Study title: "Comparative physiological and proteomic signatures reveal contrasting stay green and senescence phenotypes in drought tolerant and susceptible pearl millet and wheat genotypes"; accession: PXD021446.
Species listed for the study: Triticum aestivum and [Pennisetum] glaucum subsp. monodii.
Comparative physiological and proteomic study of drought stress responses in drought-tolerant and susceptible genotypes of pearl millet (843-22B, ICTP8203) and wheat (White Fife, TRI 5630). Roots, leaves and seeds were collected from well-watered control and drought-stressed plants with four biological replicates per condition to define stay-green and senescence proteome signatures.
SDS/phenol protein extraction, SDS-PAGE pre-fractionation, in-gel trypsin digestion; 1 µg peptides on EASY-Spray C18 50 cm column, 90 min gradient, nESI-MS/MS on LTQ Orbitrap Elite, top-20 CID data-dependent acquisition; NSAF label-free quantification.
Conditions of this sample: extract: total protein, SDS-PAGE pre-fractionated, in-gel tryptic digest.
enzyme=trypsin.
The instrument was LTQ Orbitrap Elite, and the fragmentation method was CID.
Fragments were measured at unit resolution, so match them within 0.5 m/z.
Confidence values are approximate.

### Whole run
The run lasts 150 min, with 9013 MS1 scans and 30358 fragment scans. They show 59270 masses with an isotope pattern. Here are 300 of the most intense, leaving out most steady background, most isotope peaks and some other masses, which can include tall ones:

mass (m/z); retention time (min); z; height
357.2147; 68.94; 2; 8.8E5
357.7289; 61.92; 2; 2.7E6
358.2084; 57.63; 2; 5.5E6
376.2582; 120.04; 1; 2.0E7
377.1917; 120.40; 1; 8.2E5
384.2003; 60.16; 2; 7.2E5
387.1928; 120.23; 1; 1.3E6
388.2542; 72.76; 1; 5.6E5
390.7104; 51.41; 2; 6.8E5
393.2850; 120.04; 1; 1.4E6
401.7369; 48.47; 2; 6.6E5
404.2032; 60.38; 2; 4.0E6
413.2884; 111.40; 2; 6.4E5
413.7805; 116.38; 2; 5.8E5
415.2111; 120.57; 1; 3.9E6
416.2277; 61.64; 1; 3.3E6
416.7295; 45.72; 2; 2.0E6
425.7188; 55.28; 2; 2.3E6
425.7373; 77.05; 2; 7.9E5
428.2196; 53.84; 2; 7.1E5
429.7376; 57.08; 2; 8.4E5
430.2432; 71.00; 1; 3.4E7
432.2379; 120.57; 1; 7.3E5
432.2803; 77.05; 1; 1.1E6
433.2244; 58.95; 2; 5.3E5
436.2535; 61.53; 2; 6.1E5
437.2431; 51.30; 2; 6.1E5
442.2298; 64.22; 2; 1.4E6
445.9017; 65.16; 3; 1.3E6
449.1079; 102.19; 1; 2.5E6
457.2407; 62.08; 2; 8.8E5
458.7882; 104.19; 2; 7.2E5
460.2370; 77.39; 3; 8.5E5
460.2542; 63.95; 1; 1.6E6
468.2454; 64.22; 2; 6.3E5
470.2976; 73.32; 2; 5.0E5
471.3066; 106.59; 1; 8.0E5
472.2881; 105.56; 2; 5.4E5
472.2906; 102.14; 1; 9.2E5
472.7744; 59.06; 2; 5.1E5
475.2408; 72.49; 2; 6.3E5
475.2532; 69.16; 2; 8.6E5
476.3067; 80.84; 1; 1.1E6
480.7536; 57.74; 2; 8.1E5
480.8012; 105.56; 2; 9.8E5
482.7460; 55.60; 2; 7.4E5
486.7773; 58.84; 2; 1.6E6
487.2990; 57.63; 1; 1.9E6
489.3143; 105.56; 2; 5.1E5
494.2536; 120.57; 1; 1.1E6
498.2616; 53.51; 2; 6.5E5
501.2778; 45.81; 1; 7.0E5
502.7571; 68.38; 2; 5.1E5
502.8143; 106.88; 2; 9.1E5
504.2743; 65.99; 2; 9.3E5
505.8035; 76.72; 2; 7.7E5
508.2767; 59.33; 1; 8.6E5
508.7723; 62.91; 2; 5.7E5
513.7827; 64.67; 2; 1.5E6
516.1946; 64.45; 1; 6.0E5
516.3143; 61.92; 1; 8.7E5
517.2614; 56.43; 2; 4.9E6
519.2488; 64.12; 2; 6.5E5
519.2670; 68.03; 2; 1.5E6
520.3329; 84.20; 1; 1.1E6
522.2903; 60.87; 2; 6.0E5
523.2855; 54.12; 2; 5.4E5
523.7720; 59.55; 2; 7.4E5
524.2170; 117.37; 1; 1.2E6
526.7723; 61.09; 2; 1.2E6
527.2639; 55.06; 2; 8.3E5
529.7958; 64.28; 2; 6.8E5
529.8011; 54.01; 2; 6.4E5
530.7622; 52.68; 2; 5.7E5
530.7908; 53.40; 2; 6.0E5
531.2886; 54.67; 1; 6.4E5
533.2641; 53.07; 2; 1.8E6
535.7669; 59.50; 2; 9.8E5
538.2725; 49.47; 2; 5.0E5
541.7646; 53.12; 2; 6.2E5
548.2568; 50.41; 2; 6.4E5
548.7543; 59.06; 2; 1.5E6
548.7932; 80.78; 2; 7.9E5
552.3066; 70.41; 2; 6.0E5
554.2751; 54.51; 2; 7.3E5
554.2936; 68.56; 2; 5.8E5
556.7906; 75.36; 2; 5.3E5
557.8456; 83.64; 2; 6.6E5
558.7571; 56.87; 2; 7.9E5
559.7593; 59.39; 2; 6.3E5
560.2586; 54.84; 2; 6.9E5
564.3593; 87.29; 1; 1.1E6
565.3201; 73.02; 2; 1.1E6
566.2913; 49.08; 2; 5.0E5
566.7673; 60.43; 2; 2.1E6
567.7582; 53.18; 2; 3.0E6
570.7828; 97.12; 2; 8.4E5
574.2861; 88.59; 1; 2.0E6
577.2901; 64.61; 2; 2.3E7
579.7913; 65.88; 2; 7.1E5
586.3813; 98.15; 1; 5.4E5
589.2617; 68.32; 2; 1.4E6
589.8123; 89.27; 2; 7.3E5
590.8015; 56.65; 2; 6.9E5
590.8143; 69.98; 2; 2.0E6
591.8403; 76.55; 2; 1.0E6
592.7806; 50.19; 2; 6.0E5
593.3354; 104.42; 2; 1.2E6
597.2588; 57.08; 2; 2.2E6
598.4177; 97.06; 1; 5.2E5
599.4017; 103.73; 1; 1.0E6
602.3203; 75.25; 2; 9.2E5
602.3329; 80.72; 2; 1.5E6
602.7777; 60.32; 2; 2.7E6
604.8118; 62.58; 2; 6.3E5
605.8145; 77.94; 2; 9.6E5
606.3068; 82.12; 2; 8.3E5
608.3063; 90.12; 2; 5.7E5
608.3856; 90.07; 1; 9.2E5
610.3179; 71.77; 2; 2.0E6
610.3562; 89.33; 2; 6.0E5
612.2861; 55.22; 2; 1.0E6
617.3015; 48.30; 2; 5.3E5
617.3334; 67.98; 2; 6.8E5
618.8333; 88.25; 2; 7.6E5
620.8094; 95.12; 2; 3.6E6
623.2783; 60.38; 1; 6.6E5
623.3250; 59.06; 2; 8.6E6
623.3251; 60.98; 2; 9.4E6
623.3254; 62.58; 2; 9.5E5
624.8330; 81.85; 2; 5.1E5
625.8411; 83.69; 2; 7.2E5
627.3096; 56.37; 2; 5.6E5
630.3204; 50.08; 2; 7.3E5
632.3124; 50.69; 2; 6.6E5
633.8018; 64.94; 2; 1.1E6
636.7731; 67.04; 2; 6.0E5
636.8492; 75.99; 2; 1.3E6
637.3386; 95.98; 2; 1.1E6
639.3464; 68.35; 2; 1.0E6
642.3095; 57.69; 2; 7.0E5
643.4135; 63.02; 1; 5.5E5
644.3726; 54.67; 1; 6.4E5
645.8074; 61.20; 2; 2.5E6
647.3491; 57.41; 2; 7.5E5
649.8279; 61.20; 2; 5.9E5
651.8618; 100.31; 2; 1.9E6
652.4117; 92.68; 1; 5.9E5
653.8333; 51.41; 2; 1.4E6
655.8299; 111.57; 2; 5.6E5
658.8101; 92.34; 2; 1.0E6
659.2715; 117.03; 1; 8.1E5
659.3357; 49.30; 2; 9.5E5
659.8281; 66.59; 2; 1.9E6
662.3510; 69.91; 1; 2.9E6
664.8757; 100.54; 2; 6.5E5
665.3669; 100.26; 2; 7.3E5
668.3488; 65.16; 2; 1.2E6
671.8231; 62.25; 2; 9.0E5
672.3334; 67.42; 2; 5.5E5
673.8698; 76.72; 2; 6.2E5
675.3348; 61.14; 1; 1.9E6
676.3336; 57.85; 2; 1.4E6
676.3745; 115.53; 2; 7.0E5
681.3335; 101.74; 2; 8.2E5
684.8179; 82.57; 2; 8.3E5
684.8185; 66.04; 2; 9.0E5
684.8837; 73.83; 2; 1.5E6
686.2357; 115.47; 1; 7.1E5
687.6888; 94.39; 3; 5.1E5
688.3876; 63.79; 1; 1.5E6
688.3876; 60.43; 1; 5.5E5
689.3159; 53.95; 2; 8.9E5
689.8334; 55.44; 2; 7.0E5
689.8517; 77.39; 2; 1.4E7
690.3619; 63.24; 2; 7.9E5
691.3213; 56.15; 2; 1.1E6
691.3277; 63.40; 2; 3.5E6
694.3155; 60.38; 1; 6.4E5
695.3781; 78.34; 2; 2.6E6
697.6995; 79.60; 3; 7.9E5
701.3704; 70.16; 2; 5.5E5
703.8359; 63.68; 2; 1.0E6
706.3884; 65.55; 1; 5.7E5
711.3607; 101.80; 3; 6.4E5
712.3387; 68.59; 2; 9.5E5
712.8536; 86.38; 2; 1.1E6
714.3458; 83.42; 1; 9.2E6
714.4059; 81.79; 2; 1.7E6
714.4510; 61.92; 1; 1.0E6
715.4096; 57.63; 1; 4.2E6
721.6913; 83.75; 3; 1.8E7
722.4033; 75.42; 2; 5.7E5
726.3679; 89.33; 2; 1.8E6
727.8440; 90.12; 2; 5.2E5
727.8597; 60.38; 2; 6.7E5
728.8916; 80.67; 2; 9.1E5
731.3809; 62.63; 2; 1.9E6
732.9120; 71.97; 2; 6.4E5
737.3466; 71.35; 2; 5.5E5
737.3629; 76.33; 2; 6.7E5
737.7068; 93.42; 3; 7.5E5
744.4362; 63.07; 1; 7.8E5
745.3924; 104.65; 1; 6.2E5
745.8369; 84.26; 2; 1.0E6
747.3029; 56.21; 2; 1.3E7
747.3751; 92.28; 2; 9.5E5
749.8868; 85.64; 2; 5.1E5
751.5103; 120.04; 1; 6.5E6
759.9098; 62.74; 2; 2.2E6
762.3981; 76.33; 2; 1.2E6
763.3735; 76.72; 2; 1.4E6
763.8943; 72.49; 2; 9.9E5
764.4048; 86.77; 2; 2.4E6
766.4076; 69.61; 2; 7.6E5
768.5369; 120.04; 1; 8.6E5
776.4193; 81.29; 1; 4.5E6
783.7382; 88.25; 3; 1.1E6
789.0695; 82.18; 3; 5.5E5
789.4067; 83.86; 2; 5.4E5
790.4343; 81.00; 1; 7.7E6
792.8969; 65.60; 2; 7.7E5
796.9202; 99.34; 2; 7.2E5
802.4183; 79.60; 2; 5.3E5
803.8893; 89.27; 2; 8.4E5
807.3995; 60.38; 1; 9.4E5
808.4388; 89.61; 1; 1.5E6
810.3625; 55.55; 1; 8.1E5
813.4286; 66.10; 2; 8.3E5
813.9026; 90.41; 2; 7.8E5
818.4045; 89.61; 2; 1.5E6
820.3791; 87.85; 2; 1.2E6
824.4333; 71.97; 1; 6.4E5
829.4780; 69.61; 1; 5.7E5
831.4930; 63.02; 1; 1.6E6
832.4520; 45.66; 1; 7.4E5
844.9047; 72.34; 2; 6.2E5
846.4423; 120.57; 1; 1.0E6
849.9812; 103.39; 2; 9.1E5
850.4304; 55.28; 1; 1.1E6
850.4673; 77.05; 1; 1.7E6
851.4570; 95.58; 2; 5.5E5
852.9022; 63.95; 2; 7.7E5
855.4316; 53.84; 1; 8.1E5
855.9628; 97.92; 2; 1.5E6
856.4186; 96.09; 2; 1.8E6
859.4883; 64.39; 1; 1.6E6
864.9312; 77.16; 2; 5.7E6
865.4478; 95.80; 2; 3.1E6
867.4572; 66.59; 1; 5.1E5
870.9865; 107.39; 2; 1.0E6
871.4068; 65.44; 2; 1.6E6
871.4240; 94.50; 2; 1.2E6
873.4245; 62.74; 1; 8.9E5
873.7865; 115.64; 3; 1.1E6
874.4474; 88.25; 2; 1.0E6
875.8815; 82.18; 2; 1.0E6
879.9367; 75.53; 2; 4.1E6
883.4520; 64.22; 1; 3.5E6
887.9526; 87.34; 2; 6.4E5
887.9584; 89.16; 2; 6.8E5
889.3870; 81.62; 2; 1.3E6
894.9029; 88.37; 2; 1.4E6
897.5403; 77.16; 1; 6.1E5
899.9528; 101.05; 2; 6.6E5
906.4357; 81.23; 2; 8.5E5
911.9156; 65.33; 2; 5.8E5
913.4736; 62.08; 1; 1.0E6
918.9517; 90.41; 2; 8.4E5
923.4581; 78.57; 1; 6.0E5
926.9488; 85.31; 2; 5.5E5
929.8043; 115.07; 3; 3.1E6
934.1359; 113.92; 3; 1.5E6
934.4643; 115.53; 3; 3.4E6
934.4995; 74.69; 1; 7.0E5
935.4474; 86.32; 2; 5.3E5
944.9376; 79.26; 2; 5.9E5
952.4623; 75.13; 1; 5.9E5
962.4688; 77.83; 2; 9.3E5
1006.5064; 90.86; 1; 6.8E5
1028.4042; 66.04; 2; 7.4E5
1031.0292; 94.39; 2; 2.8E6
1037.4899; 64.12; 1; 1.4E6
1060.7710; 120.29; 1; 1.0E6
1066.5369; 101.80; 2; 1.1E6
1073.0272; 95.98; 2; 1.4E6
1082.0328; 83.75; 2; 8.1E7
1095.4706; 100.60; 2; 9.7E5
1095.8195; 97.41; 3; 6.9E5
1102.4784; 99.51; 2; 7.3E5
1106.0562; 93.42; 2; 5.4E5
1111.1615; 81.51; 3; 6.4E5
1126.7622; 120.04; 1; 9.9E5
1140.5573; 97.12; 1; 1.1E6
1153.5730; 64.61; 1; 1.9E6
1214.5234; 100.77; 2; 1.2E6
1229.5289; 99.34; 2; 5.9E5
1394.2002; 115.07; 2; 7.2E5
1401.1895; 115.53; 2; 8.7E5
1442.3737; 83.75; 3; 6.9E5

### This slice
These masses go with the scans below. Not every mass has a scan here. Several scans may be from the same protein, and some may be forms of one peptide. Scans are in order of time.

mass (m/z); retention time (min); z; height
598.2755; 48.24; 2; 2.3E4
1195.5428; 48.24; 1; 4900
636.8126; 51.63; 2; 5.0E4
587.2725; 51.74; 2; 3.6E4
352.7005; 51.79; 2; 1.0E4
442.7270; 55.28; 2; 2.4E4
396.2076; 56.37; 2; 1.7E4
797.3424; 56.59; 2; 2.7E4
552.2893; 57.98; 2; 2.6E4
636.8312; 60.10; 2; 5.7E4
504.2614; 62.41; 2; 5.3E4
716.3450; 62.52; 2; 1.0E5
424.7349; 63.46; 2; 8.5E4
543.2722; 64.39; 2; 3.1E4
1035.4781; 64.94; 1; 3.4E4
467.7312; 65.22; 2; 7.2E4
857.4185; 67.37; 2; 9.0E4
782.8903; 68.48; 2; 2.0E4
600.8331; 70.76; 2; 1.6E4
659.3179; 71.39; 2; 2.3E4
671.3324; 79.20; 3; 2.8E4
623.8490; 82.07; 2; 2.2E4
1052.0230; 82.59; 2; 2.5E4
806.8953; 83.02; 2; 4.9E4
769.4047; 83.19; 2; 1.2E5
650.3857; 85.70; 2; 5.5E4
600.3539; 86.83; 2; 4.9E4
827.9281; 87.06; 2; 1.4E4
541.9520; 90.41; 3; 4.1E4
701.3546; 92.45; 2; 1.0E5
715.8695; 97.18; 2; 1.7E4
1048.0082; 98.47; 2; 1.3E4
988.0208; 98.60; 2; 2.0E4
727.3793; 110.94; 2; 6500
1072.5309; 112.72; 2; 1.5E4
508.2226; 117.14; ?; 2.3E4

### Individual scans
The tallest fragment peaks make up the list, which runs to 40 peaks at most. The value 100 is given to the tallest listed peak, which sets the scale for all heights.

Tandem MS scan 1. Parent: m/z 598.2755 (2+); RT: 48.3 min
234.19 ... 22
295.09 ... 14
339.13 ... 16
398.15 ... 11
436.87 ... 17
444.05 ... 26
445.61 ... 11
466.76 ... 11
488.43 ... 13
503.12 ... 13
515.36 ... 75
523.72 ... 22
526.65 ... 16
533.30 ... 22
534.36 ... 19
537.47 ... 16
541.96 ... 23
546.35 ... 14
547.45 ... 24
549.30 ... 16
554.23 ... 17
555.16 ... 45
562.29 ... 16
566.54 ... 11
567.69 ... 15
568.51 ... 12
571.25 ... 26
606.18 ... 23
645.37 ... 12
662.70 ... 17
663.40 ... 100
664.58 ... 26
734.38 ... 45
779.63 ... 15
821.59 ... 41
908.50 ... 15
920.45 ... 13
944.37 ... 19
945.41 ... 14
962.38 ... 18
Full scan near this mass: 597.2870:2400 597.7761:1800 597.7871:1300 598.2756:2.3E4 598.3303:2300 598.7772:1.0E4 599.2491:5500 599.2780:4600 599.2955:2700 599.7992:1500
Fragment matches:
y2	234.19
b6	533.30
y12²⁺	541.96
y5	549.30
a7	562.29
y6	606.18
y7-H2O	645.37
y7	663.40
y7 isotope	664.58
y8	734.38
y9	821.59
y10	908.50
b11-H2O	944.37
b11-H2O isotope	945.41
b11	962.38
Shortlist: {"(ac)-ASSSSAGGDTVSK": 0.99}

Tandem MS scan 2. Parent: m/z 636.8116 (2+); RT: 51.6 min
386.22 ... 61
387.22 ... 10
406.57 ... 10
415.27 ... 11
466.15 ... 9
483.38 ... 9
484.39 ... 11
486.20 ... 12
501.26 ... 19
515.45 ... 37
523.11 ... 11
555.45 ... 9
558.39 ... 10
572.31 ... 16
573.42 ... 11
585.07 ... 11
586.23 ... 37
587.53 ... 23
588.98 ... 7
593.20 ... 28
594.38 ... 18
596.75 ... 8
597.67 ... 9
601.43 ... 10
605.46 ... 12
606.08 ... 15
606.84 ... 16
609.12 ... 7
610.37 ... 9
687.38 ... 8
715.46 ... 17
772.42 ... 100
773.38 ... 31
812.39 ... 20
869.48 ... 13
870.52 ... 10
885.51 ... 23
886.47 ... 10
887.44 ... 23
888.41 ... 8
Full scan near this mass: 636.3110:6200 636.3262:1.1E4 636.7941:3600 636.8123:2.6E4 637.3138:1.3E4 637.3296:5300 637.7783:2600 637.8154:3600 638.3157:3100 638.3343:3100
Fragment matches:
y4	386.22
y4 isotope	387.22
b5-H2O	483.38
b5	501.26
y5	515.45
b6	558.39
y6	586.23
b7	687.38
y7	715.46
y8	772.42
y8 isotope	773.38
b9-H2O	869.48
y9	885.51
y9 isotope	886.47
b9	887.44
b9 isotope	888.41
Shortlist: {"STAQLGEAEPGGR": 0.99}

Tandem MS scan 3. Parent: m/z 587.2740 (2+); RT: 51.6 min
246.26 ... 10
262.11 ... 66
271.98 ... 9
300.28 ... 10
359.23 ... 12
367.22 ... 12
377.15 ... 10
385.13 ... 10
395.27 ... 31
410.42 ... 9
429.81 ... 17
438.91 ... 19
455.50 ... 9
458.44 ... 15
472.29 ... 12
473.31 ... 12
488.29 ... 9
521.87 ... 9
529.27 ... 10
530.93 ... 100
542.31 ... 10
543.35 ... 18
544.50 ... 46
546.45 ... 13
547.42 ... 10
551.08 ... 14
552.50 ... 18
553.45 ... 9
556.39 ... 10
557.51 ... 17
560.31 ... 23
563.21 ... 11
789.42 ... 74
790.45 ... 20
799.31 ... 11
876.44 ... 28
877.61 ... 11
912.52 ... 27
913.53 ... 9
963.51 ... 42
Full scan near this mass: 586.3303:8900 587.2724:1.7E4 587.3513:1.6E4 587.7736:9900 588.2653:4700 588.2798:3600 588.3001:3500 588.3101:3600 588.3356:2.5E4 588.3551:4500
Fragment matches:
y2	262.11
y3-H2O	359.23
b4-H2O	367.22
y3	377.15
b4	385.13
y7²⁺	395.27
y8²⁺	438.91
y10²⁺	530.93
y5	563.21
y7	789.42
y7 isotope	790.45
y8	876.44
y8 isotope	877.61
b9	912.52
b9 isotope	913.53
y9	963.51
Shortlist: {"LPSSPEADDSR": 0.99}

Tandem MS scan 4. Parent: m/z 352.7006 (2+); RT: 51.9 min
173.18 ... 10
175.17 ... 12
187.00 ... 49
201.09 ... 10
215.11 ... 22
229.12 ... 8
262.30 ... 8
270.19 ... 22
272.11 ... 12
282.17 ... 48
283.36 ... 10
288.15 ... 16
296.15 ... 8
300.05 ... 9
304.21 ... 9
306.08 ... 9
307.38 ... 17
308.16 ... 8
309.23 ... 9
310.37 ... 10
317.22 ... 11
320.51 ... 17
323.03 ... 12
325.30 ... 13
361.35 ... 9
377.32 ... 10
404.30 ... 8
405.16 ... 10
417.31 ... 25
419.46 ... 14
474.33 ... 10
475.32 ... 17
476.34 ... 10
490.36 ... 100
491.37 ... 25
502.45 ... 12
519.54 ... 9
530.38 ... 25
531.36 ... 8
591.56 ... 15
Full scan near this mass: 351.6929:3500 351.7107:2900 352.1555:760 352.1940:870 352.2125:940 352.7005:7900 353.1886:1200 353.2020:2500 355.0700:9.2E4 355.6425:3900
Fragment matches: no assignments
Shortlist: no reliable match

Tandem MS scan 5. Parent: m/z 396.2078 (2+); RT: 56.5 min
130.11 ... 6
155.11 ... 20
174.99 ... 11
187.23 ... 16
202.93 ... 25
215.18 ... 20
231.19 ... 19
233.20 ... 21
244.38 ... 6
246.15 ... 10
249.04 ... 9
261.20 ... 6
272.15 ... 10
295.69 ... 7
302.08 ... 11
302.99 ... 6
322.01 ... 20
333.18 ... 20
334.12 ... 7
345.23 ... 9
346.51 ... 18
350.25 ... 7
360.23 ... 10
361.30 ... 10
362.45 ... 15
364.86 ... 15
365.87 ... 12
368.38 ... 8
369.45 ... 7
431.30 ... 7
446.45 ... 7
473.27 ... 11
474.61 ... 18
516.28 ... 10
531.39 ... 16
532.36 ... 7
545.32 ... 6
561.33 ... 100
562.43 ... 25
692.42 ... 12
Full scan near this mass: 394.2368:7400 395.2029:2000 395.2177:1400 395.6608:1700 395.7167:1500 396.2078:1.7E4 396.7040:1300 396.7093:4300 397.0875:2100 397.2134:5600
Fragment matches:
y1	174.99
b2	231.19
y2	246.15
y3	333.18
a4	431.30
y4	446.45
y5	561.33
y5 isotope	562.43
y6	692.42
Shortlist: {"VMDLSAR": 0.99}

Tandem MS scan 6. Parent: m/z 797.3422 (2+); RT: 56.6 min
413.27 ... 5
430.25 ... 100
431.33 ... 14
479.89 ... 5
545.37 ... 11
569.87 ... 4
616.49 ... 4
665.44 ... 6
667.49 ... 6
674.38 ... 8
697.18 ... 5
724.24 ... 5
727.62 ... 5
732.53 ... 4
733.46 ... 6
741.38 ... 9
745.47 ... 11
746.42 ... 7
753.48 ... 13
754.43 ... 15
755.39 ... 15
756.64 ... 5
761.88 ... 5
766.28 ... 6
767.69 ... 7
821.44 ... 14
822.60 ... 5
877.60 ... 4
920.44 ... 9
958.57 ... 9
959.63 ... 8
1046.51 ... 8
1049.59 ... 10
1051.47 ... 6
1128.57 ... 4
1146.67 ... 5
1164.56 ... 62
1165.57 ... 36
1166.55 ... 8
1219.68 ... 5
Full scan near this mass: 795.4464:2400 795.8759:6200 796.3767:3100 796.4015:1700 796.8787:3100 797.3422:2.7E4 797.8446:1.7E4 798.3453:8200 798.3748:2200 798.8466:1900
Fragment matches:
y4-NH3	413.27
y4	430.25
y4 isotope	431.33
y8²⁺	479.89
y5	545.37
y6	674.38
a8	745.47
y7	821.44
y7 isotope	822.60
b9	920.44
y8	958.57
b10	1049.59
b11	1164.56
b11 isotope	1165.57
y11	1219.68
Shortlist: {"(ac)-ASSSSSSHFEDPSAR": 0.99}

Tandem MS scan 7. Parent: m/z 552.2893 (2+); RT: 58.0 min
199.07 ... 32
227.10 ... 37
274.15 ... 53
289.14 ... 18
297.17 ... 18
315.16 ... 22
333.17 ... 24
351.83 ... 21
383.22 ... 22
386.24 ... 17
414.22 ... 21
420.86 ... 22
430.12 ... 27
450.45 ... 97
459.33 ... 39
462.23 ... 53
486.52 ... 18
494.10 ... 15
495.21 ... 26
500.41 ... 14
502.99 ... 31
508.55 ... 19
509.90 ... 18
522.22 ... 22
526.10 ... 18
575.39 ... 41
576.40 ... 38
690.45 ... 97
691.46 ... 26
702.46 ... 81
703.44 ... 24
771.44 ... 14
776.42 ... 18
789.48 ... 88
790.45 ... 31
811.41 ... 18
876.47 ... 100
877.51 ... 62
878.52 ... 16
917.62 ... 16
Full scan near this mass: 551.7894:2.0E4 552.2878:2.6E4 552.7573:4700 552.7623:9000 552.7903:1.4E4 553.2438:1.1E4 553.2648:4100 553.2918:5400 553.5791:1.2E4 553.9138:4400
Fragment matches:
b3-H2O	297.17
b3	315.16
y3	333.17
a4	386.24
b4	414.22
y8²⁺	459.33
y4	462.23
y9²⁺	502.99
y5	575.39
y6	690.45
y6 isotope	691.46
b7 or y7-H2O	771.44
y7	789.48
y7 isotope	790.45
y8	917.62
Shortlist: {"VSQVDLETGR": 0.99}

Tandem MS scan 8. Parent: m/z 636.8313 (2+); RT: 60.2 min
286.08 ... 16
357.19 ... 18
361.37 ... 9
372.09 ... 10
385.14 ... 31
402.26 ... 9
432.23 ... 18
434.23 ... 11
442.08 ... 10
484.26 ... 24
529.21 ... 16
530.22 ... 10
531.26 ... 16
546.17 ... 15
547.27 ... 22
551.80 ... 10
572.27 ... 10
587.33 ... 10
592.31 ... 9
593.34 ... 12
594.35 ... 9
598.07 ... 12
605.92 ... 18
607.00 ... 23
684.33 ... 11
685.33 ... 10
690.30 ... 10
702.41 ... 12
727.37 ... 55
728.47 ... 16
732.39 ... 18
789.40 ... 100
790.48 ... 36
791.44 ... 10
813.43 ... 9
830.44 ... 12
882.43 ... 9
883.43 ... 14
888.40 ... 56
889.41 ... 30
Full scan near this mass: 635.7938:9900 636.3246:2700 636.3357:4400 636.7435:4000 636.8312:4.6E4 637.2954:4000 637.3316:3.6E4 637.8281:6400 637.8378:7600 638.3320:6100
Fragment matches:
b3	286.08
a4	357.19
b4	385.14
y4	432.23
b5	484.26
y5-H2O	529.21
y5	547.27
y11²⁺	551.80
y12²⁺	587.33
y7	732.39
y8	789.40
y8 isotope	790.48
a9	813.43
y9	888.40
y9 isotope	889.41
Shortlist: {"VADVVGNADAVSR": 0.99}

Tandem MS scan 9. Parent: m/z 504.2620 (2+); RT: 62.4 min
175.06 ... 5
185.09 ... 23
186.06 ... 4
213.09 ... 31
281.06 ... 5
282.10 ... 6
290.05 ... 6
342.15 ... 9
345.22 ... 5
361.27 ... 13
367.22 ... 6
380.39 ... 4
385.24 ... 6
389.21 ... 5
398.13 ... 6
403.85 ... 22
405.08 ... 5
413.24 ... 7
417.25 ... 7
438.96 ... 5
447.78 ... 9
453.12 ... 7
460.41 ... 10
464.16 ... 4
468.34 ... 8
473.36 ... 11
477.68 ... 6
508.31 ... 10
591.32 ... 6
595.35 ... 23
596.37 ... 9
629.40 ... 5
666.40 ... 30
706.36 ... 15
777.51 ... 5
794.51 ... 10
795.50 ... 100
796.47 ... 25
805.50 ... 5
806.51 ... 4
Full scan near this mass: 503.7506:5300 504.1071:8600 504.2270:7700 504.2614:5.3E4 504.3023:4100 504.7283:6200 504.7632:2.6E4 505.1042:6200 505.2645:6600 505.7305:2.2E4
Fragment matches:
y1	175.06
a2	185.09
b2	213.09
y2	290.05
b3	342.15
y3	361.27
b4	413.24
y8²⁺	447.78
y4	508.31
y5	595.35
y5 isotope	596.37
b6-H2O	629.40
y6	666.40
y7-H2O	777.51
y7	795.50
y7 isotope	796.47
a8	805.50
Shortlist: {"LVEASFADR": 0.99}

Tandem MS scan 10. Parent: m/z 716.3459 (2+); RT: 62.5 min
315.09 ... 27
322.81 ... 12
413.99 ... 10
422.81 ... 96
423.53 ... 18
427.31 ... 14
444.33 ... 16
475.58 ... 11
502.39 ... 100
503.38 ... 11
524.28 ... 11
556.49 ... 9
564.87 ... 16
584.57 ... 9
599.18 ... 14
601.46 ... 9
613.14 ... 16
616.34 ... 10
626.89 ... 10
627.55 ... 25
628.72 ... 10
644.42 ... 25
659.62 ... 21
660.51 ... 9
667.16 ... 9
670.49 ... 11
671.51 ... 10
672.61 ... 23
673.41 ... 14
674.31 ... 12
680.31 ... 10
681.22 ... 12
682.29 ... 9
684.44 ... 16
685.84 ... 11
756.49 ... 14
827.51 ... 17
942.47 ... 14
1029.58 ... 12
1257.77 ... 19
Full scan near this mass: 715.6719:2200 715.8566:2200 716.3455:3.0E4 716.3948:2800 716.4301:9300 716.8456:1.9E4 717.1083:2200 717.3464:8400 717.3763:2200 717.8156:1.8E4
Fragment matches:
b4	315.09
y7²⁺	422.81
y3-NH3	427.31
y3	444.33
y12²⁺	616.34
y5	644.42
y6-NH3	756.49
y7-NH3	827.51
y8-NH3	942.47
y9-NH3	1029.58
b13	1257.77
Shortlist: {"(ac)-ASGGASDAEAELRR": 0.90}

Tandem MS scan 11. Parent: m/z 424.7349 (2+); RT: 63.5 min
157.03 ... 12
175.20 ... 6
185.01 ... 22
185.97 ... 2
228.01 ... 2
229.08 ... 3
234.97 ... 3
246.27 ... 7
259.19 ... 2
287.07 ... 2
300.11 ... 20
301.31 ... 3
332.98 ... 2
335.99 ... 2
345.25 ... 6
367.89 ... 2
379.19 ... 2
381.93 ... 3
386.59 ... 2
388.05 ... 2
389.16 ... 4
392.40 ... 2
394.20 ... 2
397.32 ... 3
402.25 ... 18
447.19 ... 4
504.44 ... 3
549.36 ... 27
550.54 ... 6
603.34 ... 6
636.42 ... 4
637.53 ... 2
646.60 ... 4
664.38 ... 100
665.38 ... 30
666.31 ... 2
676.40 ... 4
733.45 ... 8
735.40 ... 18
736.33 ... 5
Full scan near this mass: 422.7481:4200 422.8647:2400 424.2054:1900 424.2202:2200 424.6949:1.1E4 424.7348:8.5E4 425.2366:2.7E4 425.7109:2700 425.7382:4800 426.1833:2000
Fragment matches:
a2 or y1-H2O	157.03
y1	175.20
b2	185.01
y2-NH3	229.08
y2	246.27
b3	300.11
y3	345.25
y4	402.25
b4	447.19
y5	549.36
y5 isotope	550.54
b6	603.34
y6	664.38
y6 isotope	665.38
y7	735.40
y7 isotope	736.33
Shortlist: {"IADFGVAR": 0.99}

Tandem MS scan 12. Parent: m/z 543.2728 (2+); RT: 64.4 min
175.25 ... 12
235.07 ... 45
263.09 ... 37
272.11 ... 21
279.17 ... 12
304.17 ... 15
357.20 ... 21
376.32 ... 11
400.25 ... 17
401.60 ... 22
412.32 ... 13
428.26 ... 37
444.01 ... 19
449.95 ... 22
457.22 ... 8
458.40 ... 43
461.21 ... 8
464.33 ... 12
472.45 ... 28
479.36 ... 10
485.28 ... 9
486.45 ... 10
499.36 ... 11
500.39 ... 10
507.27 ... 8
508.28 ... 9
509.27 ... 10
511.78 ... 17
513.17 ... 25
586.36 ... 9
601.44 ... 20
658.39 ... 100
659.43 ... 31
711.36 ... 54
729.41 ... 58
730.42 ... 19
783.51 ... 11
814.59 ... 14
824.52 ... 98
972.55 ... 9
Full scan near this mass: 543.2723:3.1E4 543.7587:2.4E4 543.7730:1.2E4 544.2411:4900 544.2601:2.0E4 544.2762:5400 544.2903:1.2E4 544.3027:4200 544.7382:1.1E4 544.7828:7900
Fragment matches:
y1	175.25
y2	272.11
b3	357.20
a4	400.25
b4	428.26
y8²⁺	458.40
y4	472.45
b5	485.28
y5	601.44
y6	658.39
y6 isotope	659.43
y7	729.41
y7 isotope	730.42
b8	814.59
y9	972.55
Shortlist: {"IGWAGEAEPR": 0.99}

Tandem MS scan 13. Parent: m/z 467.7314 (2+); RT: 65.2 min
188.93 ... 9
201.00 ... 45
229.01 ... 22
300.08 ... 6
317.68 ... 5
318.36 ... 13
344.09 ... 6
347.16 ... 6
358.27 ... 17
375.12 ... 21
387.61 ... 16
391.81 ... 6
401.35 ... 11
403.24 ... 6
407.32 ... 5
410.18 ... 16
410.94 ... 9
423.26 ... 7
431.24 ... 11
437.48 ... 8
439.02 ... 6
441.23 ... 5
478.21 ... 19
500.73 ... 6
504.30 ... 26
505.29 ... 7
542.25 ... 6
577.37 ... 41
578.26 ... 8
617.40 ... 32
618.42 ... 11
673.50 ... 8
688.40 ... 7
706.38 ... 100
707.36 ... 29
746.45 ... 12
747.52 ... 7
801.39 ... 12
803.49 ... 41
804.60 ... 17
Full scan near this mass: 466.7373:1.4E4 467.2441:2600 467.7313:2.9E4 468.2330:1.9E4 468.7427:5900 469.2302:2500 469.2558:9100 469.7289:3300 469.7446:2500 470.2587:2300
Fragment matches:
b3-H2O	300.08
y3-NH3	358.27
y3	375.12
b7²⁺	401.35
a4	403.24
b4	431.24
y4	504.30
y4 isotope	505.29
b5-H2O	542.25
y5	617.40
y5 isotope	618.42
b6	688.40
y6	746.45
y6 isotope	747.52
b7	801.39
y7	803.49
y7 isotope	804.60
Shortlist: {"MGELEKLD": 0.99}

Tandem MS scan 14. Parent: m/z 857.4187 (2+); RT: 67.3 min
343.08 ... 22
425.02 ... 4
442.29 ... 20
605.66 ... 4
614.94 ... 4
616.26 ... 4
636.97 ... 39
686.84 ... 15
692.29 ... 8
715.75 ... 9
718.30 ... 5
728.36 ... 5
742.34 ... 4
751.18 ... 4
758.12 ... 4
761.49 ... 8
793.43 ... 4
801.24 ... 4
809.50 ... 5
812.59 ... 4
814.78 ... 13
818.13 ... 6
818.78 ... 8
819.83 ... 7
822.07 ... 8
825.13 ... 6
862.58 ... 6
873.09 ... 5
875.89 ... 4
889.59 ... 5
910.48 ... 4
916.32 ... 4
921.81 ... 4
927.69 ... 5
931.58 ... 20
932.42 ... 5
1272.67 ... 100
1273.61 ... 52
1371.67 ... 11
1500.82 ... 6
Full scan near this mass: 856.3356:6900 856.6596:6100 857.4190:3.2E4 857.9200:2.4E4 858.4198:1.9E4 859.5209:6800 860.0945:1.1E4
Fragment matches:
b3	343.08
b4	442.29
y12²⁺	636.97
y13²⁺	686.84
y9	931.58
y9 isotope	932.42
y12	1272.67
y12 isotope	1273.61
y13	1371.67
y14	1500.82
Shortlist: {"NVEVPDEGTNAEQLAK": 0.90}

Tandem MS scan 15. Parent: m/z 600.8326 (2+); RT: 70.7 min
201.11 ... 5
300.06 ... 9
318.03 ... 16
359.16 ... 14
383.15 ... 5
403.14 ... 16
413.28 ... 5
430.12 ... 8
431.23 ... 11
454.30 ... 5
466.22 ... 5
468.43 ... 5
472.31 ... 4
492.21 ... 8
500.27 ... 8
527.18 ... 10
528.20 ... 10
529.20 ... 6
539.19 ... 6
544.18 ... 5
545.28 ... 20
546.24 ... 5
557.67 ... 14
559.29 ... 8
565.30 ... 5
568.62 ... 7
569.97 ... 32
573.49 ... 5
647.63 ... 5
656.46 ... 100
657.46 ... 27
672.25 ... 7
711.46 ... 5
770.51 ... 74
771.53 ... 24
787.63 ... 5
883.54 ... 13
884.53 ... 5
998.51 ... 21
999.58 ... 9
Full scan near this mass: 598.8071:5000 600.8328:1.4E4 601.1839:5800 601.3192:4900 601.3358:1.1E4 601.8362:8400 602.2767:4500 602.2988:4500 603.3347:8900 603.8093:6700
Fragment matches:
b3-H2O	300.06
b3	318.03
y3	359.16
a4	403.14
b4-H2O	413.28
b4	431.23
y4-H2O	454.30
y4	472.31
y9²⁺	500.27
b5-H2O	527.18
b5-NH3	528.20
b5	545.28
b5 isotope	546.24
y5	559.29
y6	656.46
y6 isotope	657.46
b7-H2O	711.46
y7	770.51
y7 isotope	771.53
y8	883.54
y8 isotope	884.53
y9	998.51
y9 isotope	999.58
Shortlist: {"TTDINPSIALR": 0.99}

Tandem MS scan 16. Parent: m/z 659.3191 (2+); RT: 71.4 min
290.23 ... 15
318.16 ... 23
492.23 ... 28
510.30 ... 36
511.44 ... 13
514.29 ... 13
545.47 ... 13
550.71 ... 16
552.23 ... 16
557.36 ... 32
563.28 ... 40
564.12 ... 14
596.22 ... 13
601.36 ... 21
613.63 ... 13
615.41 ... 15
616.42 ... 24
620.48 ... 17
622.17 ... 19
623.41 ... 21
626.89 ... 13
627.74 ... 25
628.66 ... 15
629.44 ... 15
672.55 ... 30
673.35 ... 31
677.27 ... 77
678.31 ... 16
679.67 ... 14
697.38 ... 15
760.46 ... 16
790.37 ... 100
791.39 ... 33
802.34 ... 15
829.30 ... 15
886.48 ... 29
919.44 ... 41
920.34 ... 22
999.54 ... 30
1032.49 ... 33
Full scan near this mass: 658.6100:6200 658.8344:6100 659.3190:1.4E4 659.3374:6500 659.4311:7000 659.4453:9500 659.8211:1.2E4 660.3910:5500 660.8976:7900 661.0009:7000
Fragment matches:
y2	290.23
y4	492.23
b5-H2O	510.30
b5-H2O isotope	511.44
y5	563.28
y5 isotope	564.12
b6-H2O	623.41
y6	677.27
y6 isotope	678.31
y7	790.37
y7 isotope	791.39
y8	919.44
y8 isotope	920.34
y9	1032.49
Shortlist: {"EGVLELNASDDR": 0.99}

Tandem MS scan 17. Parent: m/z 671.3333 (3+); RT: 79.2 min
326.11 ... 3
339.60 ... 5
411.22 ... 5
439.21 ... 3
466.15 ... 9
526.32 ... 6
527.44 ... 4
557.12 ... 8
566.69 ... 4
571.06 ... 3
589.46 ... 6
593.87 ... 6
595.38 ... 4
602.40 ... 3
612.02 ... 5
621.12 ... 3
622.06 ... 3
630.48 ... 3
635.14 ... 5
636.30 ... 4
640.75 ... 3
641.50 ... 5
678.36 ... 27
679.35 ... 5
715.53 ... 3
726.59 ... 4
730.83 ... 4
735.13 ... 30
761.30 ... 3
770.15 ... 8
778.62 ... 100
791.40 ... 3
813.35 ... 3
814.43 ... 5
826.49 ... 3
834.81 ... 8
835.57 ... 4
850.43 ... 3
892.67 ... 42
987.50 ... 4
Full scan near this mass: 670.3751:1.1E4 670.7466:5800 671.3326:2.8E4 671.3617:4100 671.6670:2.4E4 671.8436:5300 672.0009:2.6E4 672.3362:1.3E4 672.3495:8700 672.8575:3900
Fragment matches:
b3-H2O	326.11
b4-H2O	439.21
y4	466.15
b5-H2O	526.32
y6	678.36
y6 isotope	679.35
y13²⁺	735.13
y14²⁺	778.62
y7	791.40
y15²⁺	834.81
y16²⁺	892.67
Shortlist: {"EVDLSNNQIHALPDSFGR": 0.99}

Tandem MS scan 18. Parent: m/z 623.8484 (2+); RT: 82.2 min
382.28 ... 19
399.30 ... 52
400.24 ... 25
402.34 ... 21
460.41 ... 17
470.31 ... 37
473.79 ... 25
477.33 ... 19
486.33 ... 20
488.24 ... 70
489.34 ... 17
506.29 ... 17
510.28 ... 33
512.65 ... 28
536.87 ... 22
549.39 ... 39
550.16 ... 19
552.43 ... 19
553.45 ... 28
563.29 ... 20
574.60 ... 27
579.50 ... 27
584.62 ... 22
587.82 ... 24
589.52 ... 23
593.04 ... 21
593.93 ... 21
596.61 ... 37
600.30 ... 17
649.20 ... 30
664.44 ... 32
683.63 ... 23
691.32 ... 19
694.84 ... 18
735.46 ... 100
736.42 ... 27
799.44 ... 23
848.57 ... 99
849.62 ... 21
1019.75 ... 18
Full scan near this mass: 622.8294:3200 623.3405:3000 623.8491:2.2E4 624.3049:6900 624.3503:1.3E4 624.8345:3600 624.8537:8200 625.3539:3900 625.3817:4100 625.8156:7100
Compared with scan 11, the neutral mass is about 398.23 Da heavier. The peaks in common include scan 11's y4, y5, y6 and y7.
Fragment matches:
b3-NH3	382.28
b3	399.30
y4	402.34
y9²⁺	510.28
y5	549.39
y6	664.44
y7	735.46
y7 isotope	736.42
y8	848.57
y8 isotope	849.62
y9	1019.75
Shortlist: {"NLK(carb)IADFGVAR": 0.90}

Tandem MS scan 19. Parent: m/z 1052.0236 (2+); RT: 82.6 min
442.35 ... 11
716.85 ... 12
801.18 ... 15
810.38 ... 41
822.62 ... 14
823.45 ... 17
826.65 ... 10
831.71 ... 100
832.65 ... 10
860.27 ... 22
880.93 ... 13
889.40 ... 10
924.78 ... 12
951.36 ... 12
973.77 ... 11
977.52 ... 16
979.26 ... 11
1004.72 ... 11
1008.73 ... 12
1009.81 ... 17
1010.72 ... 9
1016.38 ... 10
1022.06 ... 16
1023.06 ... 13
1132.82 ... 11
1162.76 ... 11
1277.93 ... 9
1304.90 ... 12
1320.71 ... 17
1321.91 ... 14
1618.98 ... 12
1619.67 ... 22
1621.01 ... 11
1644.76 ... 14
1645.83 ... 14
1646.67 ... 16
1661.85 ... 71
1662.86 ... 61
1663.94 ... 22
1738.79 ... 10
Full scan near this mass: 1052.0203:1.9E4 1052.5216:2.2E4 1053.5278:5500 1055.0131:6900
Fragment matches:
b4	442.35
y15-H2O²⁺ or b8-H2O	822.62
b8-NH3	823.45
y15²⁺	831.71
y16²⁺	880.93
y8	977.52
b18²⁺	979.26
y10	1162.76
y12	1320.71
y15-NH3	1644.76
y15-NH3 isotope	1645.83
y15	1661.85
y15 isotope	1662.86
b16	1738.79
Shortlist: {"NVEVPDEGTNAEQLAK(carb)FAK": 0.30}

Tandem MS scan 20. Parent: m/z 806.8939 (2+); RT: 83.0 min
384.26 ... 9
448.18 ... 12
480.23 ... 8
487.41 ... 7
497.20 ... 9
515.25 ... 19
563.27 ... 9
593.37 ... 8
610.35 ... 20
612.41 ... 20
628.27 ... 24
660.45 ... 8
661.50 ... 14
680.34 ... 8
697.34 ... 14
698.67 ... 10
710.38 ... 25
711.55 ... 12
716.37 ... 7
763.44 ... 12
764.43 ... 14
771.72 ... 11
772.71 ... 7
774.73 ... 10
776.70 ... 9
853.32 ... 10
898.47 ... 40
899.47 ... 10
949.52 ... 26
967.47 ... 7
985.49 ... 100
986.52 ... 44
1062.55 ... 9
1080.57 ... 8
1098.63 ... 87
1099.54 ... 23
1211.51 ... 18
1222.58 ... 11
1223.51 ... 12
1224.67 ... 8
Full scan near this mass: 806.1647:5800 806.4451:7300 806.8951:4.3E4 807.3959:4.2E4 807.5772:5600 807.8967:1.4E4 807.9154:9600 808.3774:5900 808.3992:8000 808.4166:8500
Fragment matches:
b4-H2O	384.26
y4	448.18
a5	487.41
b5-H2O	497.20
b5	515.25
y5	563.27
b6-H2O	610.35
b6	628.27
y12-H2O²⁺	661.50
b7-H2O	697.34
y6	710.38
y6 isotope	711.55
y8	898.47
y8 isotope	899.47
y9-H2O	967.47
y9	985.49
y9 isotope	986.52
y10-H2O	1080.57
y10	1098.63
y10 isotope	1099.54
y11	1211.51
Shortlist: {"DGTQILSTSFDTTAR": 0.99}

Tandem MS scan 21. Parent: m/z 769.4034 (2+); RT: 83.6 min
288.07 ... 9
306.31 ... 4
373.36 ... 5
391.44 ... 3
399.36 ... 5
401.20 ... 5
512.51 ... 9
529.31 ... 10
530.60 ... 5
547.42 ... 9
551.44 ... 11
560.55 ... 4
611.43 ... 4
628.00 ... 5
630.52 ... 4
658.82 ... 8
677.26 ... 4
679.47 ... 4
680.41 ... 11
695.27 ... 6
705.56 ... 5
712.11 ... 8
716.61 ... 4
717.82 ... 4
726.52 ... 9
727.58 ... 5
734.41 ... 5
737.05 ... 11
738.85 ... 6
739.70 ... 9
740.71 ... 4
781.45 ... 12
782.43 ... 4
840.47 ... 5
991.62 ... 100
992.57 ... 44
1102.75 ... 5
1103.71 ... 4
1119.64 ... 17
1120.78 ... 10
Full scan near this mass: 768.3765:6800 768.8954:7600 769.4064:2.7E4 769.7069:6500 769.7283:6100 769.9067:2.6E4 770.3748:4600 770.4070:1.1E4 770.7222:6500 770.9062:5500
Fragment matches:
b3-H2O	288.07
b3	306.31
b4-H2O	401.20
b5-H2O	529.31
b5	547.42
y10-H2O²⁺	551.44
y10²⁺	560.55
y6	680.41
y7	781.45
y7 isotope	782.43
b8-H2O	840.47
y9	991.62
y9 isotope	992.57
y10	1119.64
y10 isotope	1120.78
Shortlist: {"FGTIQPITGSDFVR": 0.85}

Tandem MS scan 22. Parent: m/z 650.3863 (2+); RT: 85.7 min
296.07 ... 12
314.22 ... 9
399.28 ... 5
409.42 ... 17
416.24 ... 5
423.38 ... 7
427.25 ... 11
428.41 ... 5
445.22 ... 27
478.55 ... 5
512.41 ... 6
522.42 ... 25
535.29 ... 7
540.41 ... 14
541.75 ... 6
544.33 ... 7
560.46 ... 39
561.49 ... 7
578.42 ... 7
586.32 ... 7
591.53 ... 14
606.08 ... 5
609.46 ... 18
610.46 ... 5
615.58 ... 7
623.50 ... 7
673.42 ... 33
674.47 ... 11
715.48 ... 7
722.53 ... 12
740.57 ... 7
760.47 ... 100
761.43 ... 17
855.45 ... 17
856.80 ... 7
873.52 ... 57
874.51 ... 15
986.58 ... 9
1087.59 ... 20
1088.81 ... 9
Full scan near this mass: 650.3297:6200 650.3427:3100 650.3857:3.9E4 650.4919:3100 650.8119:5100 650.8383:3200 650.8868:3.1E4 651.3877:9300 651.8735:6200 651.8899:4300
Fragment matches:
b3-H2O	296.07
b3	314.22
a4	399.28
b4-H2O	409.42
b4 or y5-H2O	427.25
y5	445.22
a5	512.41
b5-H2O	522.42
y11-H2O²⁺	535.29
b5	540.41
y11²⁺	544.33
y6	560.46
y6 isotope	561.49
b6-H2O	609.46
b6-H2O isotope	610.46
y7	673.42
y7 isotope	674.47
b7-H2O	722.53
b7	740.57
y8	760.47
y8 isotope	761.43
b8 or y9-H2O	855.45
y9	873.52
y9 isotope	874.51
y10	986.58
y11	1087.59
Shortlist: {"VITILSIDGGGVR": 0.90}

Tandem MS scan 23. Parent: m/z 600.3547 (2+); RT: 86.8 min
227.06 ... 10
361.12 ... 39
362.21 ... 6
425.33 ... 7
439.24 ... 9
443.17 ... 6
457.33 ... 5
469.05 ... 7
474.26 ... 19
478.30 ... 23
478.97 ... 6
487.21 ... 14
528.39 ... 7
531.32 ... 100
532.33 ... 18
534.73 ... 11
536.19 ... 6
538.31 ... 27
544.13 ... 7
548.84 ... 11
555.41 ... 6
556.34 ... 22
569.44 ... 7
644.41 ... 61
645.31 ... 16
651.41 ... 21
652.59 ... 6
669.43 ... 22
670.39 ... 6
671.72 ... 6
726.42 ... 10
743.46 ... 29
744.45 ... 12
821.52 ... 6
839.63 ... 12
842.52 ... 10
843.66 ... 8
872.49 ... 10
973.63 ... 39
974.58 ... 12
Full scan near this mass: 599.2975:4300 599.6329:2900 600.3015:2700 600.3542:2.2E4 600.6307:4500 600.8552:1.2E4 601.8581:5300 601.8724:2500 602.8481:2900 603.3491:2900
Fragment matches:
b2	227.06
y3	361.12
y3 isotope	362.21
b4-H2O	439.24
y4	474.26
y9-H2O²⁺	478.30
y9²⁺	487.21
a5	528.39
y5	531.32
y5 isotope	532.33
b5-H2O	538.31
b5	556.34
y6	644.41
y6 isotope	645.31
b6-H2O	651.41
b6-H2O isotope	652.59
b6	669.43
b6 isotope	670.39
b7	726.42
y7	743.46
y7 isotope	744.45
b8-H2O	821.52
b8	839.63
y8	872.49
y9	973.63
y9 isotope	974.58
Shortlist: {"LLTEVLGIGER": 0.99}

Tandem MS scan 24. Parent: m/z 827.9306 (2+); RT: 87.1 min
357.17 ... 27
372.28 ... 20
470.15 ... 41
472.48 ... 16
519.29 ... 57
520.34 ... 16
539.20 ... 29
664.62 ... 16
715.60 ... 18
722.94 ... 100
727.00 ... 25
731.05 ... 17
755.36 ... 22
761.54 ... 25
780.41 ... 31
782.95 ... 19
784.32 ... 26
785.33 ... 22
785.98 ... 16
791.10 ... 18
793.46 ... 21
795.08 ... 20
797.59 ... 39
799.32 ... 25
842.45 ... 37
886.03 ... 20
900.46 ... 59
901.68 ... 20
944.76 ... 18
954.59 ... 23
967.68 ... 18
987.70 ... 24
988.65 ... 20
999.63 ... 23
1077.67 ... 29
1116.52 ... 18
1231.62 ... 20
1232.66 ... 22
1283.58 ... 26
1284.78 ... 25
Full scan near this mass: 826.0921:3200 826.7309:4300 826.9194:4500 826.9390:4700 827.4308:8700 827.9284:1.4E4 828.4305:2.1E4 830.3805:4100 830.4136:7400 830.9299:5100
Fragment matches:
y3	372.28
y4	519.29
y4 isotope	520.34
b4	539.20
b6	755.36
y7	900.46
y9	1116.52
y10	1231.62
b10	1283.58
Shortlist: {"FYIDESPK(carb)IFPQK": 0.85}

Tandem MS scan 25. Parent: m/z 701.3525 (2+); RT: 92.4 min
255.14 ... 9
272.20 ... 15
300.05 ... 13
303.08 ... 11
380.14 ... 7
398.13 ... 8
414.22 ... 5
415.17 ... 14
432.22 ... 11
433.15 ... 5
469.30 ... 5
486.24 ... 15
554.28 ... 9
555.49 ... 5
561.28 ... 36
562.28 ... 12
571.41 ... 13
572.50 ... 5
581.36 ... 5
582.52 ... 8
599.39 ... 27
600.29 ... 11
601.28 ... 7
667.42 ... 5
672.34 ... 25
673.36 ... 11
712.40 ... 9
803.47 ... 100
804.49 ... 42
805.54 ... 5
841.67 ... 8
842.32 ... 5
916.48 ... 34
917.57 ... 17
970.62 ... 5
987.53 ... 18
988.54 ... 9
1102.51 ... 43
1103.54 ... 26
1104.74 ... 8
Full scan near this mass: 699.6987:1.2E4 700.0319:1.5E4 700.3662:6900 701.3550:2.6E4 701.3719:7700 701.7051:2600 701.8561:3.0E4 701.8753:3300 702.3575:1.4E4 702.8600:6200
Fragment matches:
a2	272.20
b2	300.05
y2	303.08
b3-NH3	398.13
y3-H2O	414.22
b3	415.17
y3	432.22
b4-NH3	469.30
b4	486.24
y4	561.28
y4 isotope	562.28
b5-H2O	581.36
b5	599.39
b5 isotope	600.29
y5-H2O	672.34
y5-H2O isotope	673.36
b6	712.40
y6	803.47
y6 isotope	804.49
y7	916.48
y7 isotope	917.57
y8	987.53
y8 isotope	988.54
y9	1102.51
y9 isotope	1103.54
Shortlist: {"WLDALLEEEQR": 0.99}

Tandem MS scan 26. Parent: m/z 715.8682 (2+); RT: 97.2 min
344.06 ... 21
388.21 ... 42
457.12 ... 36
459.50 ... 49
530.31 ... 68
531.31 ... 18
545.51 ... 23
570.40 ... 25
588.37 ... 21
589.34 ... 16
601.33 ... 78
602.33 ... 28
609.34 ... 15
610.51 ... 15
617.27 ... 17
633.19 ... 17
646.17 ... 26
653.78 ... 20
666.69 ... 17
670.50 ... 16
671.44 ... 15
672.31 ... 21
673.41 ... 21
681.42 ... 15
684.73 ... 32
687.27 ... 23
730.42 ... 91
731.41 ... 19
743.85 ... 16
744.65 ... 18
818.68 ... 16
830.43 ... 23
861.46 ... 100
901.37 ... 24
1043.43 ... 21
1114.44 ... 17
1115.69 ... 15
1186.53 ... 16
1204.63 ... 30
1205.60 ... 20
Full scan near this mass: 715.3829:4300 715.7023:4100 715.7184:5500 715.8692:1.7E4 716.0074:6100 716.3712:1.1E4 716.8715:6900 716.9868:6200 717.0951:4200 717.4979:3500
Fragment matches:
y4	388.21
b4	457.12
y6	530.31
y6 isotope	531.31
y11²⁺	545.51
b5	570.40
y7	601.33
y7 isotope	602.33
y8	730.42
y8 isotope	731.41
b7	830.43
y9	861.46
b8	901.37
b10	1043.43
b11	1114.44
y12-H2O	1186.53
y12	1204.63
y12 isotope	1205.60
Shortlist: {"LIDDLMEAAAAAAR": 0.99}

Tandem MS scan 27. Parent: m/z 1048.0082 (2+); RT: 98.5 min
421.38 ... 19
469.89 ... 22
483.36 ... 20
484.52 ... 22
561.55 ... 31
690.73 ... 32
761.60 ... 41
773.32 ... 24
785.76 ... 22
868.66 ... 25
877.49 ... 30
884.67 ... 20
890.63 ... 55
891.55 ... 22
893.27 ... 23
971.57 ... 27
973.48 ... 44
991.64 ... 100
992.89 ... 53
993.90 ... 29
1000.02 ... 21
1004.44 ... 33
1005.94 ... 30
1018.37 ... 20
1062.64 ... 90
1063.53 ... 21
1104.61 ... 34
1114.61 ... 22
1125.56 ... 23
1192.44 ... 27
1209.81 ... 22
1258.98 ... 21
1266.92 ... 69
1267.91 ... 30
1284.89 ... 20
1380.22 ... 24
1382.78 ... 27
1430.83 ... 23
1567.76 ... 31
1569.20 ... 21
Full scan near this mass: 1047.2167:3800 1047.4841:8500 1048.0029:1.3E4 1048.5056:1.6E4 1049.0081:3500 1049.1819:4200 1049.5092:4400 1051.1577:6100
Fragment matches:
y5	561.55
y6	690.73
y7	761.60
b8-H2O or y16-H2O²⁺	868.66
y16²⁺	877.49
y8	890.63
y8 isotope	891.55
y9	991.64
y10	1062.64
y10 isotope	1063.53
b10	1104.61
y11	1209.81
y12	1266.92
y12 isotope	1267.91
y15	1567.76
Shortlist: {"LLDWGEDGFATEAETTALR": 0.98}

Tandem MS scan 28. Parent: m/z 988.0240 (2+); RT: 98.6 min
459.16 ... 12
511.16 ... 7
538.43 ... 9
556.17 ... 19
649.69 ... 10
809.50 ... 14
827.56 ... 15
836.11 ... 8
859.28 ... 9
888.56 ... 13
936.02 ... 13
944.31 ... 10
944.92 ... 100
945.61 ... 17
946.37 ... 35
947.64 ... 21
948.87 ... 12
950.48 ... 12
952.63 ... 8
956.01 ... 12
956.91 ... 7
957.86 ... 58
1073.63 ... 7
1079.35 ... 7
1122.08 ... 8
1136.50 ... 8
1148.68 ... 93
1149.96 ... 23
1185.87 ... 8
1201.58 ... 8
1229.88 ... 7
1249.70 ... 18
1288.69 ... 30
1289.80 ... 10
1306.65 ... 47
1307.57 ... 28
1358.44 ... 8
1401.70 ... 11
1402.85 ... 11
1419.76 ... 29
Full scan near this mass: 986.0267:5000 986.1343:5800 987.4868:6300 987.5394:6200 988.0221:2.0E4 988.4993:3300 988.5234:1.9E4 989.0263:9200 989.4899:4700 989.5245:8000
Fragment matches:
b5-H2O	538.43
b8-H2O	809.50
b8	827.56
y8	950.48
y10	1148.68
y11	1249.70
y12-H2O	1288.69
y12-H2O isotope	1289.80
y12	1306.65
y12 isotope	1307.57
y13-H2O	1401.70
y13	1419.76
Shortlist: {"LITEVIGTPTDDDLGFIR": 0.90}

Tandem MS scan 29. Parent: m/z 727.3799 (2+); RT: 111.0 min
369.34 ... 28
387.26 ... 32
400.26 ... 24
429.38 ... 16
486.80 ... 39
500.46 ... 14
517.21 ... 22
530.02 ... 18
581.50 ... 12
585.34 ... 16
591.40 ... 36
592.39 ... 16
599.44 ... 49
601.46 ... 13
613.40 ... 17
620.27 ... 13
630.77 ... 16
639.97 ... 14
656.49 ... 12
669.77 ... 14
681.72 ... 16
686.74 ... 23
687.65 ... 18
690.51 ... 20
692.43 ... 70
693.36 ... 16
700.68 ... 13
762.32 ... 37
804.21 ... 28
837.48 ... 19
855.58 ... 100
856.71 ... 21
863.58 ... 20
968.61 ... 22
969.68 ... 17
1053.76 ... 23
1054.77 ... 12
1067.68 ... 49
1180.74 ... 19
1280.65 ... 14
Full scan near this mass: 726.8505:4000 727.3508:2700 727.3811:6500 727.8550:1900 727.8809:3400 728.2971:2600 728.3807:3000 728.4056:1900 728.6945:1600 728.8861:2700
Fragment matches:
b4-H2O	369.34
b4	387.26
b6-H2O	581.50
y4	591.40
y4 isotope	592.39
b6	599.44
y5	692.43
y5 isotope	693.36
y6-H2O	837.48
y6	855.58
y6 isotope	856.71
b8	863.58
y7	968.61
y7 isotope	969.68
y8	1067.68
b10	1180.74
Shortlist: {"(ac)-GSTVVLYTWMVR": 0.99}

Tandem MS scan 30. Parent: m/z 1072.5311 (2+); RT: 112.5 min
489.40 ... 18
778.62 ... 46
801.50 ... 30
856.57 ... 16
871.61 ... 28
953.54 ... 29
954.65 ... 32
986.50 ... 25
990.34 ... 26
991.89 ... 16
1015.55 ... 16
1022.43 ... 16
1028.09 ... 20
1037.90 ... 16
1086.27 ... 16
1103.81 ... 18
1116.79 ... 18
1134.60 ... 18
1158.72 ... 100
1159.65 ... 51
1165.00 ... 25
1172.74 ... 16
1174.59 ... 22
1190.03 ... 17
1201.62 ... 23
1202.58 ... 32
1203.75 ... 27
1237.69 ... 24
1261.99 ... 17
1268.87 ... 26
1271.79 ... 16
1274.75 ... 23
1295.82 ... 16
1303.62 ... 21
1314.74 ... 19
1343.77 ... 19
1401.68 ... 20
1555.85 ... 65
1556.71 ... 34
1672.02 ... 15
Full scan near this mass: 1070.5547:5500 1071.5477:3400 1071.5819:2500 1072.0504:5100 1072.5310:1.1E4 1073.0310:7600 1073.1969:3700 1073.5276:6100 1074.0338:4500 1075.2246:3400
Fragment matches:
y14²⁺	778.62
y7	801.50
b9 or y16²⁺	871.61
b10	986.50
y10	1158.72
y10 isotope	1159.65
b13	1343.77
y14	1555.85
y14 isotope	1556.71
Shortlist: {"SEDAADPNADPFITLIADIR": 0.60}

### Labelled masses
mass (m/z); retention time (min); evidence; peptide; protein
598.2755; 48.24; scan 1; (ac)-ASSSSAGGDTVSK; Patatin (A0A9R1HPS7)
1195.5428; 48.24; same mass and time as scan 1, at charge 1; (ac)-ASSSSAGGDTVSK; Patatin (A0A9R1HPS7)
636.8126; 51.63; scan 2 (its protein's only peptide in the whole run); STAQLGEAEPGGR; Fiber protein Fb34 (A0A9R1JJD7) (rests on one peptide)
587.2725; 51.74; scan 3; LPSSPEADDSR; Glycosyltransferase (A0A9R1EA45)
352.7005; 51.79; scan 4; not assigned; -
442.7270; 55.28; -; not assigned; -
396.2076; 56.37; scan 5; VMDLSAR; Glycosyltransferase (A0A9R1EA45)
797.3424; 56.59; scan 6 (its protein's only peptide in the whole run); (ac)-ASSSSSSHFEDPSAR; Uncharacterized protein (A0A9R1IPT5) (rests on one peptide)
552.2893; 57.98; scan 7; VSQVDLETGR; Patatin (A0A9R1HPS7)
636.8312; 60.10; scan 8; VADVVGNADAVSR; AAA+ ATPase domain-containing protein (A0A9R1E3Q6)
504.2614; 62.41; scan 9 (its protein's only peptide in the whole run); LVEASFADR; acetylornithine transaminase (A0A3B5ZQX2) (rests on one peptide)
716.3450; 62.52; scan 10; (ac)-ASGGASDAEAELRR; Uncharacterized protein (A0A3B6ESZ6)
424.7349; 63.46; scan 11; IADFGVAR; non-specific serine/threonine protein kinase (A0A9R1KNP9)
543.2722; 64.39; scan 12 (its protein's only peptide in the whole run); IGWAGEAEPR; Actin-related protein 5 (A0A9R1FTV1) (rests on one peptide)
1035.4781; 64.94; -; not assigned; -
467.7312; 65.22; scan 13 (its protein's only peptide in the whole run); MGELEKLD; AP complex subunit sigma (A0A9R1KS14) (rests on one peptide)
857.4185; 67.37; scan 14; NVEVPDEGTNAEQLAK; Patatin (A0A9R1HPS7)
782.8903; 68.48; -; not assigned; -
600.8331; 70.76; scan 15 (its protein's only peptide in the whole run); TTDINPSIALR; RING-type E3 ubiquitin transferase (A0A3B6QPZ9) (rests on one peptide)
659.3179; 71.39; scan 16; EGVLELNASDDR; AAA+ ATPase domain-containing protein (A0A9R1E3Q6)
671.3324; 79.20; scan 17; EVDLSNNQIHALPDSFGR; Plant intracellular Ras-group-related LRR protein 3 (A0A9R1J2Q9)
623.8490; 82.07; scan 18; NLK(carb)IADFGVAR; non-specific serine/threonine protein kinase (A0A9R1KNP9)
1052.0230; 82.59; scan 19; NVEVPDEGTNAEQLAK(carb)FAK (only a guess); Patatin (A0A9R1HPS7), if the peptide is right
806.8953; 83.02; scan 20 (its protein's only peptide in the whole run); DGTQILSTSFDTTAR; WD40 repeat-containing protein SMU1 (A0A9R1K0L9) (rests on one peptide)
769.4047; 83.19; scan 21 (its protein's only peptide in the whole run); FGTIQPITGSDFVR; Phosducin domain-containing protein (A0A9R1F410) (rests on one peptide)
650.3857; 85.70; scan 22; VITILSIDGGGVR; -
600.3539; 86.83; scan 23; LLTEVLGIGER; Glycosyltransferase (A0A9R1EA45)
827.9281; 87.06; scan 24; FYIDESPK(carb)IFPQK; Patatin (A0A9R1HPS7)
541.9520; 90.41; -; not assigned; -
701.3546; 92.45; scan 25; WLDALLEEEQR; Plant intracellular Ras-group-related LRR protein 3 (A0A9R1J2Q9)
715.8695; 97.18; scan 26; LIDDLMEAAAAAAR; Glycosyltransferase (A0A9R1EA45)
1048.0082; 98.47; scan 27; LLDWGEDGFATEAETTALR; non-specific serine/threonine protein kinase (A0A9R1KNP9)
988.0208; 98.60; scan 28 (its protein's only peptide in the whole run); LITEVIGTPTDDDLGFIR; Mitogen-activated protein kinase (A7L5U5) (rests on one peptide)
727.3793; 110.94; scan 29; (ac)-GSTVVLYTWMVR; Glycosyltransferase (A0A9R1FK32)
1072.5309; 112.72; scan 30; SEDAADPNADPFITLIADIR (uncertain); Glycosyltransferase (A0A9R1FK32), if the peptide is right
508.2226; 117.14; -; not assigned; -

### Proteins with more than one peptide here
- Scans 1, 7, 14 and 24: 4 peptides of Patatin (CFC21_074898, A0A9R1HPS7, Triticum aestivum). These scans cover residues 2-14, 91-103 and 351-376 of its 397 residues. Scan 19 may belong here too.
- Scans 3, 5, 23 and 26: 4 peptides of Glycosyltransferase (CFC21_021309, A0A9R1EA45, Triticum aestivum). These scans cover residues 260-270, 391-401, 446-452 and 470-483 of its 487 residues.
- Scans 8 and 16: 2 peptides of AAA+ ATPase domain-containing protein (CFC21_018353, A0A9R1E3Q6, Triticum aestivum). These scans cover residues 59-71 and 112-123 of its 365 residues.
- Scans 11, 18 and 27: 3 peptides of non-specific serine/threonine protein kinase (CFC21_067550, A0A9R1KNP9, Triticum aestivum). These scans cover residues 96-114 and 228-238 of its 373 residues.
- Scans 17 and 25: 2 peptides of Plant intracellular Ras-group-related LRR protein 3 (CFC21_017650, A0A9R1J2Q9, Triticum aestivum). These scans cover residues 384-401 and 438-448 of its 503 residues.